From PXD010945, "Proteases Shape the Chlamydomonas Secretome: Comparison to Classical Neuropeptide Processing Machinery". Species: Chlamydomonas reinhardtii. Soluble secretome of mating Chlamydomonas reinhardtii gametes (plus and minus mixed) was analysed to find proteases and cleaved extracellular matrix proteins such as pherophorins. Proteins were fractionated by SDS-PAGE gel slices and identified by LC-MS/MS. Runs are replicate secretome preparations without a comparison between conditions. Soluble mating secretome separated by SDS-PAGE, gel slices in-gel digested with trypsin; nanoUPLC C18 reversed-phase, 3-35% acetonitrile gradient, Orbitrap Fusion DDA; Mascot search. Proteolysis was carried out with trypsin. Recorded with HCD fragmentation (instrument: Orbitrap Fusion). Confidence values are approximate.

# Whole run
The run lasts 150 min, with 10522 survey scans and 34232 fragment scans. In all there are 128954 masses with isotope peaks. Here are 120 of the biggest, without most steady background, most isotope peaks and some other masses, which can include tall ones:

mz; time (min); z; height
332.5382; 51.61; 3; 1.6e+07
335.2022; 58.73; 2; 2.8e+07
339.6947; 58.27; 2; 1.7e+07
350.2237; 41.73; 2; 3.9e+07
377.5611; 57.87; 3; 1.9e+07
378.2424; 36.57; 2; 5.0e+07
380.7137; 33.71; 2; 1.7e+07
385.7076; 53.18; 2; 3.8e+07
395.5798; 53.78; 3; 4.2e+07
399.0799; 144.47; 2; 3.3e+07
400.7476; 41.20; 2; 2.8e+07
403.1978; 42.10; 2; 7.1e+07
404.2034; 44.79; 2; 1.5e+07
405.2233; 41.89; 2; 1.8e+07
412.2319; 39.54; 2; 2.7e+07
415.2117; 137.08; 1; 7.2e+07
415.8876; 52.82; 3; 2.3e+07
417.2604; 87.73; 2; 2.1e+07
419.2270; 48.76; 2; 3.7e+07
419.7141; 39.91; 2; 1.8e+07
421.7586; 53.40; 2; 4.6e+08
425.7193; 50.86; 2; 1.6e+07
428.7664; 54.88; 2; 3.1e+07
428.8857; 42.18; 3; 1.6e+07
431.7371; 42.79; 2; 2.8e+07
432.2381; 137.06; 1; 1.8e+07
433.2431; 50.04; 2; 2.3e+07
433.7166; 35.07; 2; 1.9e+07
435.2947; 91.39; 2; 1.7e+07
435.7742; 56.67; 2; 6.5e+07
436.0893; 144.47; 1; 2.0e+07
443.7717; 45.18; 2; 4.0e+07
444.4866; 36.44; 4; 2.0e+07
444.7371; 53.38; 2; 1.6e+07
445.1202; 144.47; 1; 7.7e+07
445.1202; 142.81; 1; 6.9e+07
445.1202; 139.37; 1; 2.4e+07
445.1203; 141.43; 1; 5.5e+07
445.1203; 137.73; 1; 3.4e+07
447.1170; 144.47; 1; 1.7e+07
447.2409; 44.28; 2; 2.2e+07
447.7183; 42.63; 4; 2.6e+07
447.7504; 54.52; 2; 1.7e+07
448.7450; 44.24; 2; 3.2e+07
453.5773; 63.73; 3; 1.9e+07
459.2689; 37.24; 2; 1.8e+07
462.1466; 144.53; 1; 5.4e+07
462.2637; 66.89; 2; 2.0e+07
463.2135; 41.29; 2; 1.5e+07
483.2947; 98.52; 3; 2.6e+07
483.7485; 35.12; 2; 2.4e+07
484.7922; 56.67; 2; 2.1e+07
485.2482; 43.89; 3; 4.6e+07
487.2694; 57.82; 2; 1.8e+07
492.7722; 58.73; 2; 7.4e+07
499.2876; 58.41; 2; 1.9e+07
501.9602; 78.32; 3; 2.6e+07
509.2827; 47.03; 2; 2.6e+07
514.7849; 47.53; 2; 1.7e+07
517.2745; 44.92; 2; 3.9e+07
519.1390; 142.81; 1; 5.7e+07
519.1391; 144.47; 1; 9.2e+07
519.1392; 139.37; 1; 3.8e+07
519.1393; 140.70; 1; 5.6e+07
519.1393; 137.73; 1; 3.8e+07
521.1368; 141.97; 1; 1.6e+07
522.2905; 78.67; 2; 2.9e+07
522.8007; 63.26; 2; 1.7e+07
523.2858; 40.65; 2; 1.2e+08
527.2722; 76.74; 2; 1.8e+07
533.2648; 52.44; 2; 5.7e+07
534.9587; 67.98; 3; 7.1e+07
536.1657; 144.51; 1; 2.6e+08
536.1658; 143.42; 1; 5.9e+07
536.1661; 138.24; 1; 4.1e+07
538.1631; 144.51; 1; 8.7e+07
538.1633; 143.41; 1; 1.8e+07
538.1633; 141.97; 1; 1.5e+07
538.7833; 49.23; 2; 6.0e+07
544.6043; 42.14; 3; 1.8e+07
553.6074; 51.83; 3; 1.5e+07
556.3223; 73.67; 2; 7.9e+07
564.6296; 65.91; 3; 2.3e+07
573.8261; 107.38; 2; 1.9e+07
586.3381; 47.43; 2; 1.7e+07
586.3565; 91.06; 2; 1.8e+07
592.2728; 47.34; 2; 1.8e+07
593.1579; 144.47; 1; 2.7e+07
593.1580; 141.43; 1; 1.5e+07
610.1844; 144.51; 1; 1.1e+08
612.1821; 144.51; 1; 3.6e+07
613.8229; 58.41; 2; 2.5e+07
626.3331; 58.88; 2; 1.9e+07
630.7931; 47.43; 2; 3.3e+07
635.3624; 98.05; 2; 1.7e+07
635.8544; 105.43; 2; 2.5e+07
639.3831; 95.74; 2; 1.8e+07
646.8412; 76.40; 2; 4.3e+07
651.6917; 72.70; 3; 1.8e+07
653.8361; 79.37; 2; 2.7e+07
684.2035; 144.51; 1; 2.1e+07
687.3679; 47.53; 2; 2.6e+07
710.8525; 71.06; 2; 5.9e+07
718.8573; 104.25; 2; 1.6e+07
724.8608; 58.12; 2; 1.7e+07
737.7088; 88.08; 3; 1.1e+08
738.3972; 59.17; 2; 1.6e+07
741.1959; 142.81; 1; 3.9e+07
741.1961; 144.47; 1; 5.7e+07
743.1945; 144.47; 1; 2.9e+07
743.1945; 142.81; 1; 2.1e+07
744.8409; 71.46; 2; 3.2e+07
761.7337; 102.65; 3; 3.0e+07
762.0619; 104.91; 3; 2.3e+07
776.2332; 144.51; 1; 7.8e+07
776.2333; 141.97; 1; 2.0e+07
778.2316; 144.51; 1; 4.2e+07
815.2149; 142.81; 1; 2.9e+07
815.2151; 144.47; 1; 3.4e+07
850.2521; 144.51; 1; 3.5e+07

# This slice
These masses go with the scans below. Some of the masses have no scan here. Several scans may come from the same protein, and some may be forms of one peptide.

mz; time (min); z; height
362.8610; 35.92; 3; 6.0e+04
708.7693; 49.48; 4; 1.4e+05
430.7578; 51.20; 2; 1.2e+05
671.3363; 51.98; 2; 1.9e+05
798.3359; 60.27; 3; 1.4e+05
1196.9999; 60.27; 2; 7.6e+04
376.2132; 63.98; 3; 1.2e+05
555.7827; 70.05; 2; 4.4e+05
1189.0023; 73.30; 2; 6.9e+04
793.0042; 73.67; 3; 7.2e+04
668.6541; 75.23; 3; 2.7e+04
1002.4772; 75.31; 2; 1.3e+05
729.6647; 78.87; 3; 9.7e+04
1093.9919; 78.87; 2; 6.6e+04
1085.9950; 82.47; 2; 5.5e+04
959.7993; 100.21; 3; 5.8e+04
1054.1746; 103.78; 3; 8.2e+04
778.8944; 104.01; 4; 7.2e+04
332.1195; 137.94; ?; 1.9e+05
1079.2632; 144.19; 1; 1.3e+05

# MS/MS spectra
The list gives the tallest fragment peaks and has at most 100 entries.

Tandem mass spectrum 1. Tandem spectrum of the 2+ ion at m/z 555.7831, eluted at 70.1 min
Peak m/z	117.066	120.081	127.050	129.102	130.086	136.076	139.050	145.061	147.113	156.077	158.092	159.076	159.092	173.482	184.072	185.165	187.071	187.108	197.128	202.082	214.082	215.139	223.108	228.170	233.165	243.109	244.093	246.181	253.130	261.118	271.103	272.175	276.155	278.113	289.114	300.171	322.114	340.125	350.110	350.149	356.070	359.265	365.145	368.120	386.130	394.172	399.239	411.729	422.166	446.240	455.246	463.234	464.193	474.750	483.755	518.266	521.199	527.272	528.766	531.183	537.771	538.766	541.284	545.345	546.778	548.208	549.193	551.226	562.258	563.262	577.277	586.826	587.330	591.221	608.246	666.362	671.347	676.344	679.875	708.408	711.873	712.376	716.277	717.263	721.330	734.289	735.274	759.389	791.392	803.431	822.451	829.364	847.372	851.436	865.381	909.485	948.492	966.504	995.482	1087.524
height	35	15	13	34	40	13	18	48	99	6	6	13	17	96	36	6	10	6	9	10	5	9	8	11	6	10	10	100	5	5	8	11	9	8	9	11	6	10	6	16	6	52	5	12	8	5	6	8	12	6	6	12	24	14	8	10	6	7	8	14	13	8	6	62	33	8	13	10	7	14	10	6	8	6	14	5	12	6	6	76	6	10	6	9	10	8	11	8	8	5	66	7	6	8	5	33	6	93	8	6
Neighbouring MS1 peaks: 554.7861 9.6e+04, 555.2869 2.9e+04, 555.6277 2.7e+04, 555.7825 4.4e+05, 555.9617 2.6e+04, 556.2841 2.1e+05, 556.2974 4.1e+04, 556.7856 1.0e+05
Best match: GSGSNYWIVK
How sure: 0.99
Protein: Uncharacterized protein (CHLRE_09g407700v5, A0A2K3DFE4)
Identified fragments:
246.181 → y2
147.113 → y1
966.504 → y8
708.408 → y5
822.451 → y6
545.345 → y4
359.265 → y3
145.061 → b2
130.086 → y1-NH3
184.072 → b3-H2O
117.066 → a2
129.102 → y1-H2O
909.485 → y7
546.778 → precursor-H2O^2
464.193 → internal NYW
159.092 → imm. W
350.149 → internal YW
474.750 → y8-H2O^2
136.076 → imm. Y
127.050 → b2-H2O
549.193 → b6-NH3
422.166 → internal GSNY
463.234 → internal YWI
300.171 → internal WI
735.274 → b7-NH3
272.175 → internal WI-CO
228.170 → y2-H2O
577.277 → internal NYWI
518.266 → y9-H2O^2
551.226 → internal SNYW
202.082 → b3
289.114 → b4
734.289 → b7-H2O
548.208 → b6-H2O
271.103 → b4-H2O
483.755 → y8^2
411.729 → y6^2
278.113 → internal NY
386.130 → b5-NH3
527.272 → y9^2
948.492 → y8-H2O
399.239 → internal WIV
446.240 → y7-H2O^2
455.246 → y7^2
847.372 → b8-H2O
365.145 → internal SNY
261.118 → a4
865.381 → b8

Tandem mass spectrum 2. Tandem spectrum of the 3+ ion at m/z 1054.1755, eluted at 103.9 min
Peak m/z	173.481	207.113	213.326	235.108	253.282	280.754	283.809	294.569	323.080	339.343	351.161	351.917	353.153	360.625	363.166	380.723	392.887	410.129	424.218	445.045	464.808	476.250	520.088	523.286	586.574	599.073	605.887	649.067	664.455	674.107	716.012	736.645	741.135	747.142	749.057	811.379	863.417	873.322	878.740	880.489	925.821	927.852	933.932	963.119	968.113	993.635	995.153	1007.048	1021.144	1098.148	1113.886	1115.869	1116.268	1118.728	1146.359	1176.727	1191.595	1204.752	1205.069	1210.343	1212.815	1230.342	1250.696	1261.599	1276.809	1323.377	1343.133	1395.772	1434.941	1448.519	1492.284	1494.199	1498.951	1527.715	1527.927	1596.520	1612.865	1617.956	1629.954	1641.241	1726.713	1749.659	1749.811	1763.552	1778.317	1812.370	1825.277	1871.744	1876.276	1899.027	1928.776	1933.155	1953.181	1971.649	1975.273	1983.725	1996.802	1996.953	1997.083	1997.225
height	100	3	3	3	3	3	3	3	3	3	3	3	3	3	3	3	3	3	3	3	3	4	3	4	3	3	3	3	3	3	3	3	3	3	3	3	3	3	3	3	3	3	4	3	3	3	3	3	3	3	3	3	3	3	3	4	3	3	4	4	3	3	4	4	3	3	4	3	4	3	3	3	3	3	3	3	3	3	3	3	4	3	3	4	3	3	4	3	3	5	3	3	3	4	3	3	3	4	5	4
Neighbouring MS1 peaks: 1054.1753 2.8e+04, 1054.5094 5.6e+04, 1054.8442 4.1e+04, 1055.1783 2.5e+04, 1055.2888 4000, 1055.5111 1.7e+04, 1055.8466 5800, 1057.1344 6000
Best match: SFQLYGGGVYDDPTC(cam)GTSLNHGVLVVGYGK
How sure: 0.60
Protein: Uncharacterized protein (CHLRE_09g407700v5, A0A2K3DFE4), if the peptide is right
Identified fragments:
1343.133 → y26^2
1261.599 → y25^2
523.286 → y5
476.250 → b4
363.166 → b3
424.218 → y4
235.108 → b2
207.113 → a2

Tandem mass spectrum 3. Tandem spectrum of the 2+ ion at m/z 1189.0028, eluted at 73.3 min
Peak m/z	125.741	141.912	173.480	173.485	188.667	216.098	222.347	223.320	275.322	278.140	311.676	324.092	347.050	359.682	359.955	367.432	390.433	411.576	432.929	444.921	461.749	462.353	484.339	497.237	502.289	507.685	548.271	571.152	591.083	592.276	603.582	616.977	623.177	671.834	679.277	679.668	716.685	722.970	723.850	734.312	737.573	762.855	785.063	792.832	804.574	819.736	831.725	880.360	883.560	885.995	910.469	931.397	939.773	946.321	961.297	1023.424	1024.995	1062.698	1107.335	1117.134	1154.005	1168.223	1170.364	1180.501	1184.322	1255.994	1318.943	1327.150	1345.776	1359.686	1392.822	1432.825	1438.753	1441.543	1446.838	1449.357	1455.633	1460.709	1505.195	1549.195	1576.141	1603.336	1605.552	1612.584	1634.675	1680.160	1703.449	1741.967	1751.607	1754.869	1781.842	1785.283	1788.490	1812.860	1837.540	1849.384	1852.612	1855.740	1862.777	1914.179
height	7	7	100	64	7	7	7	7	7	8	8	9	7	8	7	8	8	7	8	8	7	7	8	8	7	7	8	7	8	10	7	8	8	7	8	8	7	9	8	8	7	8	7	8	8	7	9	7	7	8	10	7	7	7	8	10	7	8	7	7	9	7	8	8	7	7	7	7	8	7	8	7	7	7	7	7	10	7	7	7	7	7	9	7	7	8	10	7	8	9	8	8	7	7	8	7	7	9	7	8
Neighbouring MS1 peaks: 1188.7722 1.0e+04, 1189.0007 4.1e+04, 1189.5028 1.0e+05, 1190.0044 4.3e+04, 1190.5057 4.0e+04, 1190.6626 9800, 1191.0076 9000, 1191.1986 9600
Best match: GINTEEDYPYTAMDGQC(cam)DVAK
How sure: 0.60
Protein: Uncharacterized protein (CHLRE_09g407700v5, A0A2K3DFE4), if the peptide is right
Identified fragments:
1023.424 → y9
592.276 → y5
1455.633 → y13
497.237 → b5-H2O
1180.501 → precursor-NH3^2
1862.777 → y16

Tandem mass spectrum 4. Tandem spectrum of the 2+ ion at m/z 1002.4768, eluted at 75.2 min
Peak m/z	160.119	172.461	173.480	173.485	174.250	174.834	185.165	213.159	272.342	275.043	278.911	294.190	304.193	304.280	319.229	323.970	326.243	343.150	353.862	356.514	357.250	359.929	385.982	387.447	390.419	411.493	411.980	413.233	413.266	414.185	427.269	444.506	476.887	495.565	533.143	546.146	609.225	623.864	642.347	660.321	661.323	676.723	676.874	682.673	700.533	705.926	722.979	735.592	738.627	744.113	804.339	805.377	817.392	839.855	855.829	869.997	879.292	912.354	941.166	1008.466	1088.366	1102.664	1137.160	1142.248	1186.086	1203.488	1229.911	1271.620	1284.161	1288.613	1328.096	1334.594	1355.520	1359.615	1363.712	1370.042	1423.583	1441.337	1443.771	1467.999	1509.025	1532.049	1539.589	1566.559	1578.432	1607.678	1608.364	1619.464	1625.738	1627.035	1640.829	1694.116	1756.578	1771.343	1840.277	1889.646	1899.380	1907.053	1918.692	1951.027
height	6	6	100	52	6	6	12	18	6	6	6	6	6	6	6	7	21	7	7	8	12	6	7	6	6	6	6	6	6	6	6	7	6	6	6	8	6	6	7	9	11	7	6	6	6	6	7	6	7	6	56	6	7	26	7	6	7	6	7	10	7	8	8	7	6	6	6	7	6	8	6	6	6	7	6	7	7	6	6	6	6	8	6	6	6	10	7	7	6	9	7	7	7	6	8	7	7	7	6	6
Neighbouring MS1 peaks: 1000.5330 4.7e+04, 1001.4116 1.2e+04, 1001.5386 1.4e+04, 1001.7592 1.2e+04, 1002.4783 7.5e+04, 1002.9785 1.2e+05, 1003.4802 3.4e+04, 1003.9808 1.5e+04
Best match: VIIAPEDEEGGDSGDYPLK
How sure: 0.90
Protein: RWD domain-containing protein (CHLRE_03g201776v5, A0A2K3DZN2)
Identified fragments:
804.339 → y15^2
839.855 → y16^2
326.243 → b3
213.159 → b2
185.165 → a2
357.250 → y3
1008.466 → y10
1607.678 → y15

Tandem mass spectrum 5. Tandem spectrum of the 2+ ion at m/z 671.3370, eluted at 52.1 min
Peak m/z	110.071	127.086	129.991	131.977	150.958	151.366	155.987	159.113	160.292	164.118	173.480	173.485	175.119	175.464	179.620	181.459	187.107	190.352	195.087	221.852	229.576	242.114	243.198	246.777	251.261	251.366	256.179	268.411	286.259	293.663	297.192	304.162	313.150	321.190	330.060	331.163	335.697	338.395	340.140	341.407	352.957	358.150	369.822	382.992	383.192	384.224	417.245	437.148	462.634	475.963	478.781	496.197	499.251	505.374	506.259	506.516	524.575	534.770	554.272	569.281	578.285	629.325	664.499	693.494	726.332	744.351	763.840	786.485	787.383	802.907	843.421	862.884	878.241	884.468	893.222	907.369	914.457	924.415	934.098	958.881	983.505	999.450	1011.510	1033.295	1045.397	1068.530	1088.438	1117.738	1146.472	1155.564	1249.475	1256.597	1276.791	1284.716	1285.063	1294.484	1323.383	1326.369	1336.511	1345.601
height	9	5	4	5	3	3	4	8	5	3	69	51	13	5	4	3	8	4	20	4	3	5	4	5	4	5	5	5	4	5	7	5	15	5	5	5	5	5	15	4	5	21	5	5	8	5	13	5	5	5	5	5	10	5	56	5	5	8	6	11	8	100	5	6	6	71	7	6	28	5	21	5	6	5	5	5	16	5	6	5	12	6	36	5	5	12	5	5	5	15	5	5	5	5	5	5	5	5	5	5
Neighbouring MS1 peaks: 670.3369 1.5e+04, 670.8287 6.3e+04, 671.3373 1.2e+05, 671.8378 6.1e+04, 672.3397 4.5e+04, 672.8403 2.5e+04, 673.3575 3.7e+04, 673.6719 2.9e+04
Best match: VSSGPAVDPDLER
How sure: 0.99
Protein: RWD domain-containing protein (CHLRE_03g201776v5, A0A2K3DZN2)
Identified fragments:
629.325 → y5
744.351 → y6
506.259 → y9^2
1011.510 → y9
843.421 → y7
914.457 → y8
313.150 → b4-H2O
1155.564 → y11
175.119 → y1
417.245 → y3
1068.530 → y10
569.281 → y11-H2O^2
499.251 → b6
383.192 → internal PAVD
187.107 → b2
159.113 → a2
534.770 → y10^2
578.285 → y11^2
331.163 → b4
242.114 → internal SGP
304.162 → y2
Likely co-fragmented peptide: HGYPVPGDEELK [z=2] - b2 195.087, b3 358.150, b5 554.272, y7 787.383, y9 983.505

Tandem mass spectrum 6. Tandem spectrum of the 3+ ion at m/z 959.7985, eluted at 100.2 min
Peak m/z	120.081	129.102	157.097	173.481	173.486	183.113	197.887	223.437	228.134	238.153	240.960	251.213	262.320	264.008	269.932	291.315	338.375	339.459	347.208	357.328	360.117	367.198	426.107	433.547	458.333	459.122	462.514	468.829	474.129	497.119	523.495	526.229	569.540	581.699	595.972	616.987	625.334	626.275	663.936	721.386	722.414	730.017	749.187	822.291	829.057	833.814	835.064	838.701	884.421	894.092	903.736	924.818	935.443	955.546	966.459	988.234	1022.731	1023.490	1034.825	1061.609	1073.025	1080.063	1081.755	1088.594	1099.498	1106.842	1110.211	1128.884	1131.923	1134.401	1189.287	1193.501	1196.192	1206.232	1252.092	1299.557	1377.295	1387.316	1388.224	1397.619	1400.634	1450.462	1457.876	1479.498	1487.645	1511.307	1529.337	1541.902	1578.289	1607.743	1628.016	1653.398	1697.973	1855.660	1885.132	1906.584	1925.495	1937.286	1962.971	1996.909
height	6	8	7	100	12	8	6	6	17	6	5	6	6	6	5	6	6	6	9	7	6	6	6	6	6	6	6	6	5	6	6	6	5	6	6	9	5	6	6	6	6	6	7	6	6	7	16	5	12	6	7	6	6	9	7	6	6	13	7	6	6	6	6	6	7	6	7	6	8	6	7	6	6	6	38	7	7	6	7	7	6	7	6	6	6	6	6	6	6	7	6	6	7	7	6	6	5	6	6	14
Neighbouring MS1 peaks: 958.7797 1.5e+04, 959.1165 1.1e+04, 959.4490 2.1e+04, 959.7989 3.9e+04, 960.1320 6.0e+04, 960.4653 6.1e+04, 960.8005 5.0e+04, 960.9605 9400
Best match: none found

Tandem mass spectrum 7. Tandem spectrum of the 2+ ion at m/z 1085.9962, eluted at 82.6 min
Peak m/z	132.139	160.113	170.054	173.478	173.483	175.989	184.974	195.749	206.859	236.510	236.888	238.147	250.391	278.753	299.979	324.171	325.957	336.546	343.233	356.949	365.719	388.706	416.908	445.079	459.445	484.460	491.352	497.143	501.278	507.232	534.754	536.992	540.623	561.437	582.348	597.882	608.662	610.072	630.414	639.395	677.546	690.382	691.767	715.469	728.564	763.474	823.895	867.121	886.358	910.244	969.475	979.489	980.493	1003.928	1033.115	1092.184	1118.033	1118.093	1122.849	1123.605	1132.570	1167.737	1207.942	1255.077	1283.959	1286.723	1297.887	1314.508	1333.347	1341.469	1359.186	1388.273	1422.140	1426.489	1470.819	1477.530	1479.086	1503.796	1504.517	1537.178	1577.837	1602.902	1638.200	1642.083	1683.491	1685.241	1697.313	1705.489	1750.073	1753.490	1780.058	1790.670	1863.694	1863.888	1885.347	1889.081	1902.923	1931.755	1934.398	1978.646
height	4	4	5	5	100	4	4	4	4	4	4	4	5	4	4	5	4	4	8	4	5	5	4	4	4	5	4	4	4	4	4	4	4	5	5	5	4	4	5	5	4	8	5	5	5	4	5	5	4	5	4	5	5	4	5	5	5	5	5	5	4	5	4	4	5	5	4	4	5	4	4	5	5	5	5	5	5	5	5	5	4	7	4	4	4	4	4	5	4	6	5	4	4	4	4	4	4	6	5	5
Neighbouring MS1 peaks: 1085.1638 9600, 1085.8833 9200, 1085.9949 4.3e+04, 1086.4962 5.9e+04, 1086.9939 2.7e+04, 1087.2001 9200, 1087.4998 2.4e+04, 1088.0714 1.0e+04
Best match: MGSTDAEGLC(cam)GIAM(ox)APSYPVK
How sure: 0.60
Protein: Uncharacterized protein (CHLRE_09g407700v5, A0A2K3DFE4), if the peptide is right
Identified fragments:
690.382 → y6
343.233 → y3
980.493 → y9 isotope
979.489 → y9
1132.570 → y11-NH3

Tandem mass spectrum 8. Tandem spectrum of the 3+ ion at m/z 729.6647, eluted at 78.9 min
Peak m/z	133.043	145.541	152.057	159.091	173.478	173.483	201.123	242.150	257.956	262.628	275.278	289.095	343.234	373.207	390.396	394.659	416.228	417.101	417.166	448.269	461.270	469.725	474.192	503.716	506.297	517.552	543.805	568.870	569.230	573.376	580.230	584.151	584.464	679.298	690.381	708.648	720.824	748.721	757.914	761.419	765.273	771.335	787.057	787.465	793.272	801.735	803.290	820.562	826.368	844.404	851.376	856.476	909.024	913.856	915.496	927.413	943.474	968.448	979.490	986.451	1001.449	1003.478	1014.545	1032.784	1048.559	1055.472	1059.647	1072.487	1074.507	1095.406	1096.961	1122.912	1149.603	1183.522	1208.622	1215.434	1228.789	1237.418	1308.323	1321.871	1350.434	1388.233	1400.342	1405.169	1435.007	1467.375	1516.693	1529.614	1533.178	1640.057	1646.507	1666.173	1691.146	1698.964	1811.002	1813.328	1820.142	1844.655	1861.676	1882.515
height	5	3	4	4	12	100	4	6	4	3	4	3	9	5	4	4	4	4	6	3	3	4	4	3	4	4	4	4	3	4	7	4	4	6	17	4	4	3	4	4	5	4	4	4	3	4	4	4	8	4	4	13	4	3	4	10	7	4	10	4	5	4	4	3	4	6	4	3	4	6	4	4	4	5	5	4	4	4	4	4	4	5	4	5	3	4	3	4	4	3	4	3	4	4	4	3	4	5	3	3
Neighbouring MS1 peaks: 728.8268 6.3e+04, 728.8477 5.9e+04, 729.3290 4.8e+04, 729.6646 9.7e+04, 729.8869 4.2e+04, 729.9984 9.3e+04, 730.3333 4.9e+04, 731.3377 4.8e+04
Best match: M(ox)GSTDAEGLC(cam)GIAM(ox)APSYPVK
How sure: 0.90
Protein: Uncharacterized protein (CHLRE_09g407700v5, A0A2K3DFE4)
Identified fragments:
690.381 → y6
979.490 → y9
343.234 → y3
1095.406 → b11
133.043 → imm. C(cam)
765.273 → b8
761.419 → y7
915.496 → y9-CH4SO
1149.603 → y11
506.297 → y4

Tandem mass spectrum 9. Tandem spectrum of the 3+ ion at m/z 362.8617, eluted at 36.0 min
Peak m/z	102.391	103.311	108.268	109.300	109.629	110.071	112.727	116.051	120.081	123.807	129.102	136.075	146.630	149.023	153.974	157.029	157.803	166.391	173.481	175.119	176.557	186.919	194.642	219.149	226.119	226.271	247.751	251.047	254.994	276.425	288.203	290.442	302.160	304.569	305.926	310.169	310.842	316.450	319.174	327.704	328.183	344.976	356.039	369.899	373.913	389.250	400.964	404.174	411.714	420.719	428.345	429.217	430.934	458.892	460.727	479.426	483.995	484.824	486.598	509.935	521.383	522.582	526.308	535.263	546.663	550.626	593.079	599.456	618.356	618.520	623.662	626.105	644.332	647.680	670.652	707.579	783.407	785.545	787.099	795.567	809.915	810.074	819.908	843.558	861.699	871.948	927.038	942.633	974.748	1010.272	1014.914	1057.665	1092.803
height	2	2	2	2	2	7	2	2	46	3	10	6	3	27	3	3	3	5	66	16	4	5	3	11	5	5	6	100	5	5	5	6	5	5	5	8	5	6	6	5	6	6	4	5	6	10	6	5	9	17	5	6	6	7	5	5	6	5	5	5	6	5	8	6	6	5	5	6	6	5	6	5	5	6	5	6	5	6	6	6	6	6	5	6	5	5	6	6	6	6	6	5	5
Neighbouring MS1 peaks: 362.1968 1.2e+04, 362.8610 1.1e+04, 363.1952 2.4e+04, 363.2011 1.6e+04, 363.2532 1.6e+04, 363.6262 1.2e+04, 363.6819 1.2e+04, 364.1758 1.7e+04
Best match: FVGGAEHTLR
How sure: 0.99
Protein: Uncharacterized protein (CHLRE_16g685277v5, A8JA80)
Identified fragments:
120.081 → imm. F
420.719 → y8^2
175.119 → y1
219.149 → a2
389.250 → y3
411.714 → y8-H2O^2
526.308 → y4
110.071 → imm. H
319.174 → y5-H2O^2
288.203 → y2
783.407 → y7

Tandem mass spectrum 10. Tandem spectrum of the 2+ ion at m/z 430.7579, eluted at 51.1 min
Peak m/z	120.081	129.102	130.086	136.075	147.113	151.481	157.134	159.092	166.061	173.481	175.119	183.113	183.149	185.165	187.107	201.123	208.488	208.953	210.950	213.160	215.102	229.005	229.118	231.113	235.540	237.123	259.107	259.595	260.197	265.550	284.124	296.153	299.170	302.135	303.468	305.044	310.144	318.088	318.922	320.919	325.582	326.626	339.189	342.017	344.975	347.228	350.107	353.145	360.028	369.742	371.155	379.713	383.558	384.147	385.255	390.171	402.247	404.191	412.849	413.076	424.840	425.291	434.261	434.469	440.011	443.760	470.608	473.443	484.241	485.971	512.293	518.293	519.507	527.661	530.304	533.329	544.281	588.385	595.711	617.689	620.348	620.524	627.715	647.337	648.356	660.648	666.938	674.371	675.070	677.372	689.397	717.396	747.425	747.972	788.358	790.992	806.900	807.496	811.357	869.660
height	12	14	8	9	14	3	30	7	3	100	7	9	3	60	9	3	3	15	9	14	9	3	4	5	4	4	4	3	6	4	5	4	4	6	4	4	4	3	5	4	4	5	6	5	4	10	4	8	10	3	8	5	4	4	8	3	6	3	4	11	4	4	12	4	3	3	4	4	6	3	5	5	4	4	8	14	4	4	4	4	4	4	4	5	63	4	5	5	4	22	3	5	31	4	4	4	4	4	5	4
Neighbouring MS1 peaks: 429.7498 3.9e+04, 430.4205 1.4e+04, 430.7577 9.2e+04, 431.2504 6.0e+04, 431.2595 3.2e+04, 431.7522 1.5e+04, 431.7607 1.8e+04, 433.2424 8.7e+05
Best match: IVDVSSIK
How sure: 0.99
Protein: Exonuclease domain-containing protein (CHLRE_10g425800v5, A0A2K3D9I5)
Identified fragments:
648.356 → y6
185.165 → a2
747.425 → y7
147.113 → y1
213.160 → b2
129.102 → y1-H2O
533.329 → y5
434.261 → y4
347.228 → y3
130.086 → y1-NH3
260.197 → y2
302.135 → internal DVS
284.124 → internal DVS-H2O

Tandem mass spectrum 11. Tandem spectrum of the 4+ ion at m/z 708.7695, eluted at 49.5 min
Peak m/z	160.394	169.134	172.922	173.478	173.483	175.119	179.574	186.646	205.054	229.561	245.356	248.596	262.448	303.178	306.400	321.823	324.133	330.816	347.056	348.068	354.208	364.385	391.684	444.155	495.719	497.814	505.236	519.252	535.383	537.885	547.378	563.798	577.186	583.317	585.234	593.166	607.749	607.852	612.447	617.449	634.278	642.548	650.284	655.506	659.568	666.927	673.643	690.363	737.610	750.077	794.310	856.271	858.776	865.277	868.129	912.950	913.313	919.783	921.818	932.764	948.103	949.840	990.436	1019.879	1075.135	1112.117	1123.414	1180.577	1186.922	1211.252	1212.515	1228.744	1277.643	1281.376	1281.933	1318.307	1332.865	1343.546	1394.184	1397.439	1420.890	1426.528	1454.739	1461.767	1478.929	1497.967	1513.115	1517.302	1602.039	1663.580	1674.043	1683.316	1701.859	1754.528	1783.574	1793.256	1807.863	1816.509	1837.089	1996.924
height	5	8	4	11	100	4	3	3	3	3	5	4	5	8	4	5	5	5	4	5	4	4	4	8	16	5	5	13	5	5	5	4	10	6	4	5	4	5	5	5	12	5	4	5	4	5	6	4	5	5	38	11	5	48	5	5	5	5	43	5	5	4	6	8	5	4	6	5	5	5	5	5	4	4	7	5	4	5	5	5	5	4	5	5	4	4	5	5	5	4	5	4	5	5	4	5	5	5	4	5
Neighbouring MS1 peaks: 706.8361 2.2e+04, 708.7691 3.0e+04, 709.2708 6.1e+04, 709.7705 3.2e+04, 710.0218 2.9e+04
Best match: ATC(cam)C(cam)DDHEHC(cam)C(cam)PADLPVC(cam)DTDAGR
How sure: 0.90
Protein: Uncharacterized protein (CHLRE_09g407700v5, A0A2K3DFE4)
Identified fragments:
865.277 → b14^2
921.818 → b15^2
794.310 → y7
495.719 → y9^2
519.252 → y5
634.278 → y6
856.271 → b14-H2O^2
577.186 → b14^3
303.178 → y3
1019.879 → b17^2
444.155 → internal C(cam)PAD
990.436 → y9
175.119 → y1

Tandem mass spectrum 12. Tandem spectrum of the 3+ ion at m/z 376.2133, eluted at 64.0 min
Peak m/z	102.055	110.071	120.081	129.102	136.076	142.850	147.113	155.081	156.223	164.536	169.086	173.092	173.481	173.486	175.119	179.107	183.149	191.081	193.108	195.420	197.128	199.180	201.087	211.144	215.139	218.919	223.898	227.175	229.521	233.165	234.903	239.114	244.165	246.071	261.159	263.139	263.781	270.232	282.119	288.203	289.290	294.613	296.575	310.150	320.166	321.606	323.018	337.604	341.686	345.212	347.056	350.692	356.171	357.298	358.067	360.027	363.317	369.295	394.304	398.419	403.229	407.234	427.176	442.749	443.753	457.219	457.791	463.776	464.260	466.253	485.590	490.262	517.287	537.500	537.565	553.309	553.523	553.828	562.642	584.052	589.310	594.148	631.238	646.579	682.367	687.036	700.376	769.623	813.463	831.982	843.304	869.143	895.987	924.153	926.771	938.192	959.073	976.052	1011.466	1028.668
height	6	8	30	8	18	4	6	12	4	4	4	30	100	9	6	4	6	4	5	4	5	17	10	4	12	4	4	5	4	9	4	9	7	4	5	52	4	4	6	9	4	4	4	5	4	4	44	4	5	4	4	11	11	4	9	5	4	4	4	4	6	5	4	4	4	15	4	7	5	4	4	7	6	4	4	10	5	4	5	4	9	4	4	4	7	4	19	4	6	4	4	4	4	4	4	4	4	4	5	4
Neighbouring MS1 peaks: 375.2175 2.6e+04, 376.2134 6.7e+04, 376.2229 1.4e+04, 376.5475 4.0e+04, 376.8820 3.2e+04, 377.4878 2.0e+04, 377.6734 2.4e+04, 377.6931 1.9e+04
Best match: AELLFAHTPK
How sure: 0.99
Protein: RWD domain-containing protein (CHLRE_03g201776v5, A0A2K3DZN2)
Identified fragments:
173.092 → a2
120.081 → imm. F
700.376 → y6
457.219 → internal FAHT
350.692 → y6^2
356.171 → internal FAH
201.087 → b2
553.309 → y5
110.071 → imm. H
129.102 → y1-H2O
463.776 → y8^2
244.165 → y2
682.367 → y6-H2O
813.463 → y7
147.113 → y1
102.055 → imm. E
464.260 → y4-H2O
310.150 → internal AHT
407.234 → y7^2
341.686 → y6-H2O^2
345.212 → y3

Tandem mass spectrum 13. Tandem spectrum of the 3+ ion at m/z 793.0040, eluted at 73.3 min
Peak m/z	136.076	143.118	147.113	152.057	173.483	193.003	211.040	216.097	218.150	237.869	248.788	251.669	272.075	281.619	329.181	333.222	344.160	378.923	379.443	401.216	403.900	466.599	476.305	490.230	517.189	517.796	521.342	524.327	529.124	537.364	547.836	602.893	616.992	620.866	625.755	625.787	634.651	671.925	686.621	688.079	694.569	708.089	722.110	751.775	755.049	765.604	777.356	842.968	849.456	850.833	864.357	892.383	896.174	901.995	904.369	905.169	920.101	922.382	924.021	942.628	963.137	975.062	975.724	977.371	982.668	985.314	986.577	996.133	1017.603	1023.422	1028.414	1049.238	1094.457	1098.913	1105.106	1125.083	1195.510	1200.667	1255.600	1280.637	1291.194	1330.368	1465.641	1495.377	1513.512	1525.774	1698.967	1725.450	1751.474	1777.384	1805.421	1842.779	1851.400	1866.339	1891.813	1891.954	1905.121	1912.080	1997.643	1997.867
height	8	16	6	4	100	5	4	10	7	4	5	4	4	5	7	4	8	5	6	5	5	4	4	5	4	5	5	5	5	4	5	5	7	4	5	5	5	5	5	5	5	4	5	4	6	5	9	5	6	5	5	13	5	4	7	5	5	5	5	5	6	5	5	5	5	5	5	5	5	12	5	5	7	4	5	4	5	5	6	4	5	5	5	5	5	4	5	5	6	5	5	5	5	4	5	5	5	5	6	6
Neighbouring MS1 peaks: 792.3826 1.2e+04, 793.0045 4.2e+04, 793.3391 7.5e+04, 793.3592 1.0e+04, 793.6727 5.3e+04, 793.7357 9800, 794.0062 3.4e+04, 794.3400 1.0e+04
Best match: GINTEEDYPYTAMDGQC(cam)DVAK
How sure: 0.90
Protein: Uncharacterized protein (CHLRE_09g407700v5, A0A2K3DFE4)
Identified fragments:
143.118 → a2
892.383 → y8
1023.422 → y9
777.356 → y7
136.076 → imm. Y
904.369 → b8-H2O
1094.457 → y10
218.150 → y2
147.113 → y1
1195.510 → y11
922.382 → b8

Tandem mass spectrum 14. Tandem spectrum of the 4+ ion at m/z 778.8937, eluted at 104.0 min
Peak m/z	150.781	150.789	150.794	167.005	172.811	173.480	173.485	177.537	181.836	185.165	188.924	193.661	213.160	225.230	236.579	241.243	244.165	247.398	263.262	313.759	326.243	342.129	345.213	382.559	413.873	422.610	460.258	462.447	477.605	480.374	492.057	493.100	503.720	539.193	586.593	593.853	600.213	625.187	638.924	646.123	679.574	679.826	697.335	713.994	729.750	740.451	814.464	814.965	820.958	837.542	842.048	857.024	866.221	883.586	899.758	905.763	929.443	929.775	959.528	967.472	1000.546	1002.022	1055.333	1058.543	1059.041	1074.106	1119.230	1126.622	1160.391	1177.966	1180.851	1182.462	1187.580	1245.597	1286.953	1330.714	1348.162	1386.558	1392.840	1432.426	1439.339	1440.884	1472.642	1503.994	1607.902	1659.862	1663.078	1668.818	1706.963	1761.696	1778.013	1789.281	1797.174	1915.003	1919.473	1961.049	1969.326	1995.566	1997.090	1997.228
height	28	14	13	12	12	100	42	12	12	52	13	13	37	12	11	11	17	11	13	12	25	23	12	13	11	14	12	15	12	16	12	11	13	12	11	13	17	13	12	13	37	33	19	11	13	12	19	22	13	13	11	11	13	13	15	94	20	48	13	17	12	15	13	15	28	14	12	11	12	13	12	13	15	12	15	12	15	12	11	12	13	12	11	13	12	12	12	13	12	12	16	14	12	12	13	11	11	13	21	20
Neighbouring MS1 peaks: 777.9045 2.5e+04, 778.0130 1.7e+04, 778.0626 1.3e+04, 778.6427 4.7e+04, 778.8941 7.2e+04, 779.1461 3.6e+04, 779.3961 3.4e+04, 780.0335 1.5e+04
Best match: VIIAPEDEEGGDSGDYPLKAELLFAHTPK as its M+1 isotope
How sure: 0.85
Protein: RWD domain-containing protein (CHLRE_03g201776v5, A0A2K3DZN2)
Identified fragments:
905.763 → y25^3
185.165 → a2
929.775 → y26^3 isotope
213.160 → b2
1059.041 → y20^2 isotope
326.243 → b3
814.965 → y14^2 isotope
929.443 → y26^3
814.464 → y14^2
697.335 → y26^4
244.165 → y2
1187.580 → y22^2
1058.543 → y20^2
345.213 → y3
1126.622 → y10

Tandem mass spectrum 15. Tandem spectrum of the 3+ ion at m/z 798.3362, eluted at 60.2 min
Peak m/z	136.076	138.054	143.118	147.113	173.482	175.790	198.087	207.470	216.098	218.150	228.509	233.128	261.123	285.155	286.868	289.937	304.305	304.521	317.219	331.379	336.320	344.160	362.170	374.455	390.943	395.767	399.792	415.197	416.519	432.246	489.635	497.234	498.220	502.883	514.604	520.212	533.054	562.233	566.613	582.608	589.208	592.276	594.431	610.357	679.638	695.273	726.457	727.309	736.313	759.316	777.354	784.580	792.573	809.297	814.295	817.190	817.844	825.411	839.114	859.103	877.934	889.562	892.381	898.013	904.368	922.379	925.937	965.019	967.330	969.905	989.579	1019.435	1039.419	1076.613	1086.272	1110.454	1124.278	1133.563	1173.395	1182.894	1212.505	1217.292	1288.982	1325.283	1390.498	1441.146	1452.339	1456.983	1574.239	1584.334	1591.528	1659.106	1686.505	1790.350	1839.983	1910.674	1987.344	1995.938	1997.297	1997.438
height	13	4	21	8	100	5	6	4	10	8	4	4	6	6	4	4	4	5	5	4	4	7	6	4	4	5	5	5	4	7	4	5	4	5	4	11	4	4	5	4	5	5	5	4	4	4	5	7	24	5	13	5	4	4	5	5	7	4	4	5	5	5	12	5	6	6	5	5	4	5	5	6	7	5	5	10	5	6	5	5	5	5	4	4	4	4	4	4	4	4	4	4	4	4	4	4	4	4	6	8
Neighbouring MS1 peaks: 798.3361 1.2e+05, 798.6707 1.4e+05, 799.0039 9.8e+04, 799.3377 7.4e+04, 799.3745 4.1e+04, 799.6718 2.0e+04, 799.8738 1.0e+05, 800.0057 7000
Against scan 13, this peptide measures about 16.00 Da heavier. Recurring here: that scan's b8, y1, y2, y7 and y8. Shifted by that mass: scan 13's y9 to 1039.419, y10 to 1110.454.
Best match: GINTEEDYPYTAM(ox)DGQC(cam)DVAK
How sure: 0.99
Protein: Uncharacterized protein (CHLRE_09g407700v5, A0A2K3DFE4)
Identified fragments:
736.313 → y13^2
143.118 → a2
777.354 → y7
136.076 → imm. Y
892.381 → y8
520.212 → y9^2
1110.454 → y10
147.113 → y1
218.150 → y2
1039.419 → y9
432.246 → y4
344.160 → internal PYT-H2O
727.309 → y13-H2O^2
817.844 → y14^2
362.170 → internal PYT
904.368 → b8-H2O
1019.435 → b9
922.379 → b8
285.155 → b3
592.276 → y5
759.316 → b7
497.234 → b5-H2O
317.219 → y3
695.273 → internal PYTAM(ox)D
498.220 → b5-NH3

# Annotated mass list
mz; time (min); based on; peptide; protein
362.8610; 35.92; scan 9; FVGGAEHTLR; Uncharacterized protein (A8JA80)
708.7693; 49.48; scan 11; ATC(cam)C(cam)DDHEHC(cam)C(cam)PADLPVC(cam)DTDAGR; Uncharacterized protein (A0A2K3DFE4)
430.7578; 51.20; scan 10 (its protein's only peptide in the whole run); IVDVSSIK; Exonuclease domain-containing protein (A0A2K3D9I5) (rests on one peptide)
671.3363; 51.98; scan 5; VSSGPAVDPDLER; RWD domain-containing protein (A0A2K3DZN2)
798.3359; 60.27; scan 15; GINTEEDYPYTAM(ox)DGQC(cam)DVAK; Uncharacterized protein (A0A2K3DFE4)
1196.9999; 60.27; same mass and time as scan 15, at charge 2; GINTEEDYPYTAM(ox)DGQC(cam)DVAK; Uncharacterized protein (A0A2K3DFE4)
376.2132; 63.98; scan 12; AELLFAHTPK; RWD domain-containing protein (A0A2K3DZN2)
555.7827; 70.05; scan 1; GSGSNYWIVK; Uncharacterized protein (A0A2K3DFE4)
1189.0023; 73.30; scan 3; GINTEEDYPYTAMDGQC(cam)DVAK (uncertain); Uncharacterized protein (A0A2K3DFE4), if the peptide is right
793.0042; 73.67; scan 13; GINTEEDYPYTAMDGQC(cam)DVAK; Uncharacterized protein (A0A2K3DFE4)
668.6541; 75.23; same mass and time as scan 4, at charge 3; VIIAPEDEEGGDSGDYPLK; RWD domain-containing protein (A0A2K3DZN2)
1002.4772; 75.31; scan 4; VIIAPEDEEGGDSGDYPLK; RWD domain-containing protein (A0A2K3DZN2)
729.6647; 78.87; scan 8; M(ox)GSTDAEGLC(cam)GIAM(ox)APSYPVK; Uncharacterized protein (A0A2K3DFE4)
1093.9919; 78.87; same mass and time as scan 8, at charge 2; M(ox)GSTDAEGLC(cam)GIAM(ox)APSYPVK; Uncharacterized protein (A0A2K3DFE4)
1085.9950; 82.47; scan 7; MGSTDAEGLC(cam)GIAM(ox)APSYPVK (uncertain); Uncharacterized protein (A0A2K3DFE4), if the peptide is right
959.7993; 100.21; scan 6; no label; -
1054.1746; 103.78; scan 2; SFQLYGGGVYDDPTC(cam)GTSLNHGVLVVGYGK (uncertain); Uncharacterized protein (A0A2K3DFE4), if the peptide is right
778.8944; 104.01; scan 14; VIIAPEDEEGGDSGDYPLKAELLFAHTPK as its M+1 isotope; RWD domain-containing protein (A0A2K3DZN2)
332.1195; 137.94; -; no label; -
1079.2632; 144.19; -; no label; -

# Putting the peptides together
- Scans 1, 8, 11, 13 and 15: 4 peptides of Uncharacterized protein (CHLRE_09g407700v5, A0A2K3DFE4). These scans cover residues 214-234, 308-317, 334-354 and 423-446 of its 501 residues. Scans 2, 3 and 7 may belong here too.
- Scans 4, 5, 12 and 14: 4 peptides of RWD domain-containing protein (CHLRE_03g201776v5, A0A2K3DZN2). These scans cover residues 42-70 and 126-138 of its 266 residues.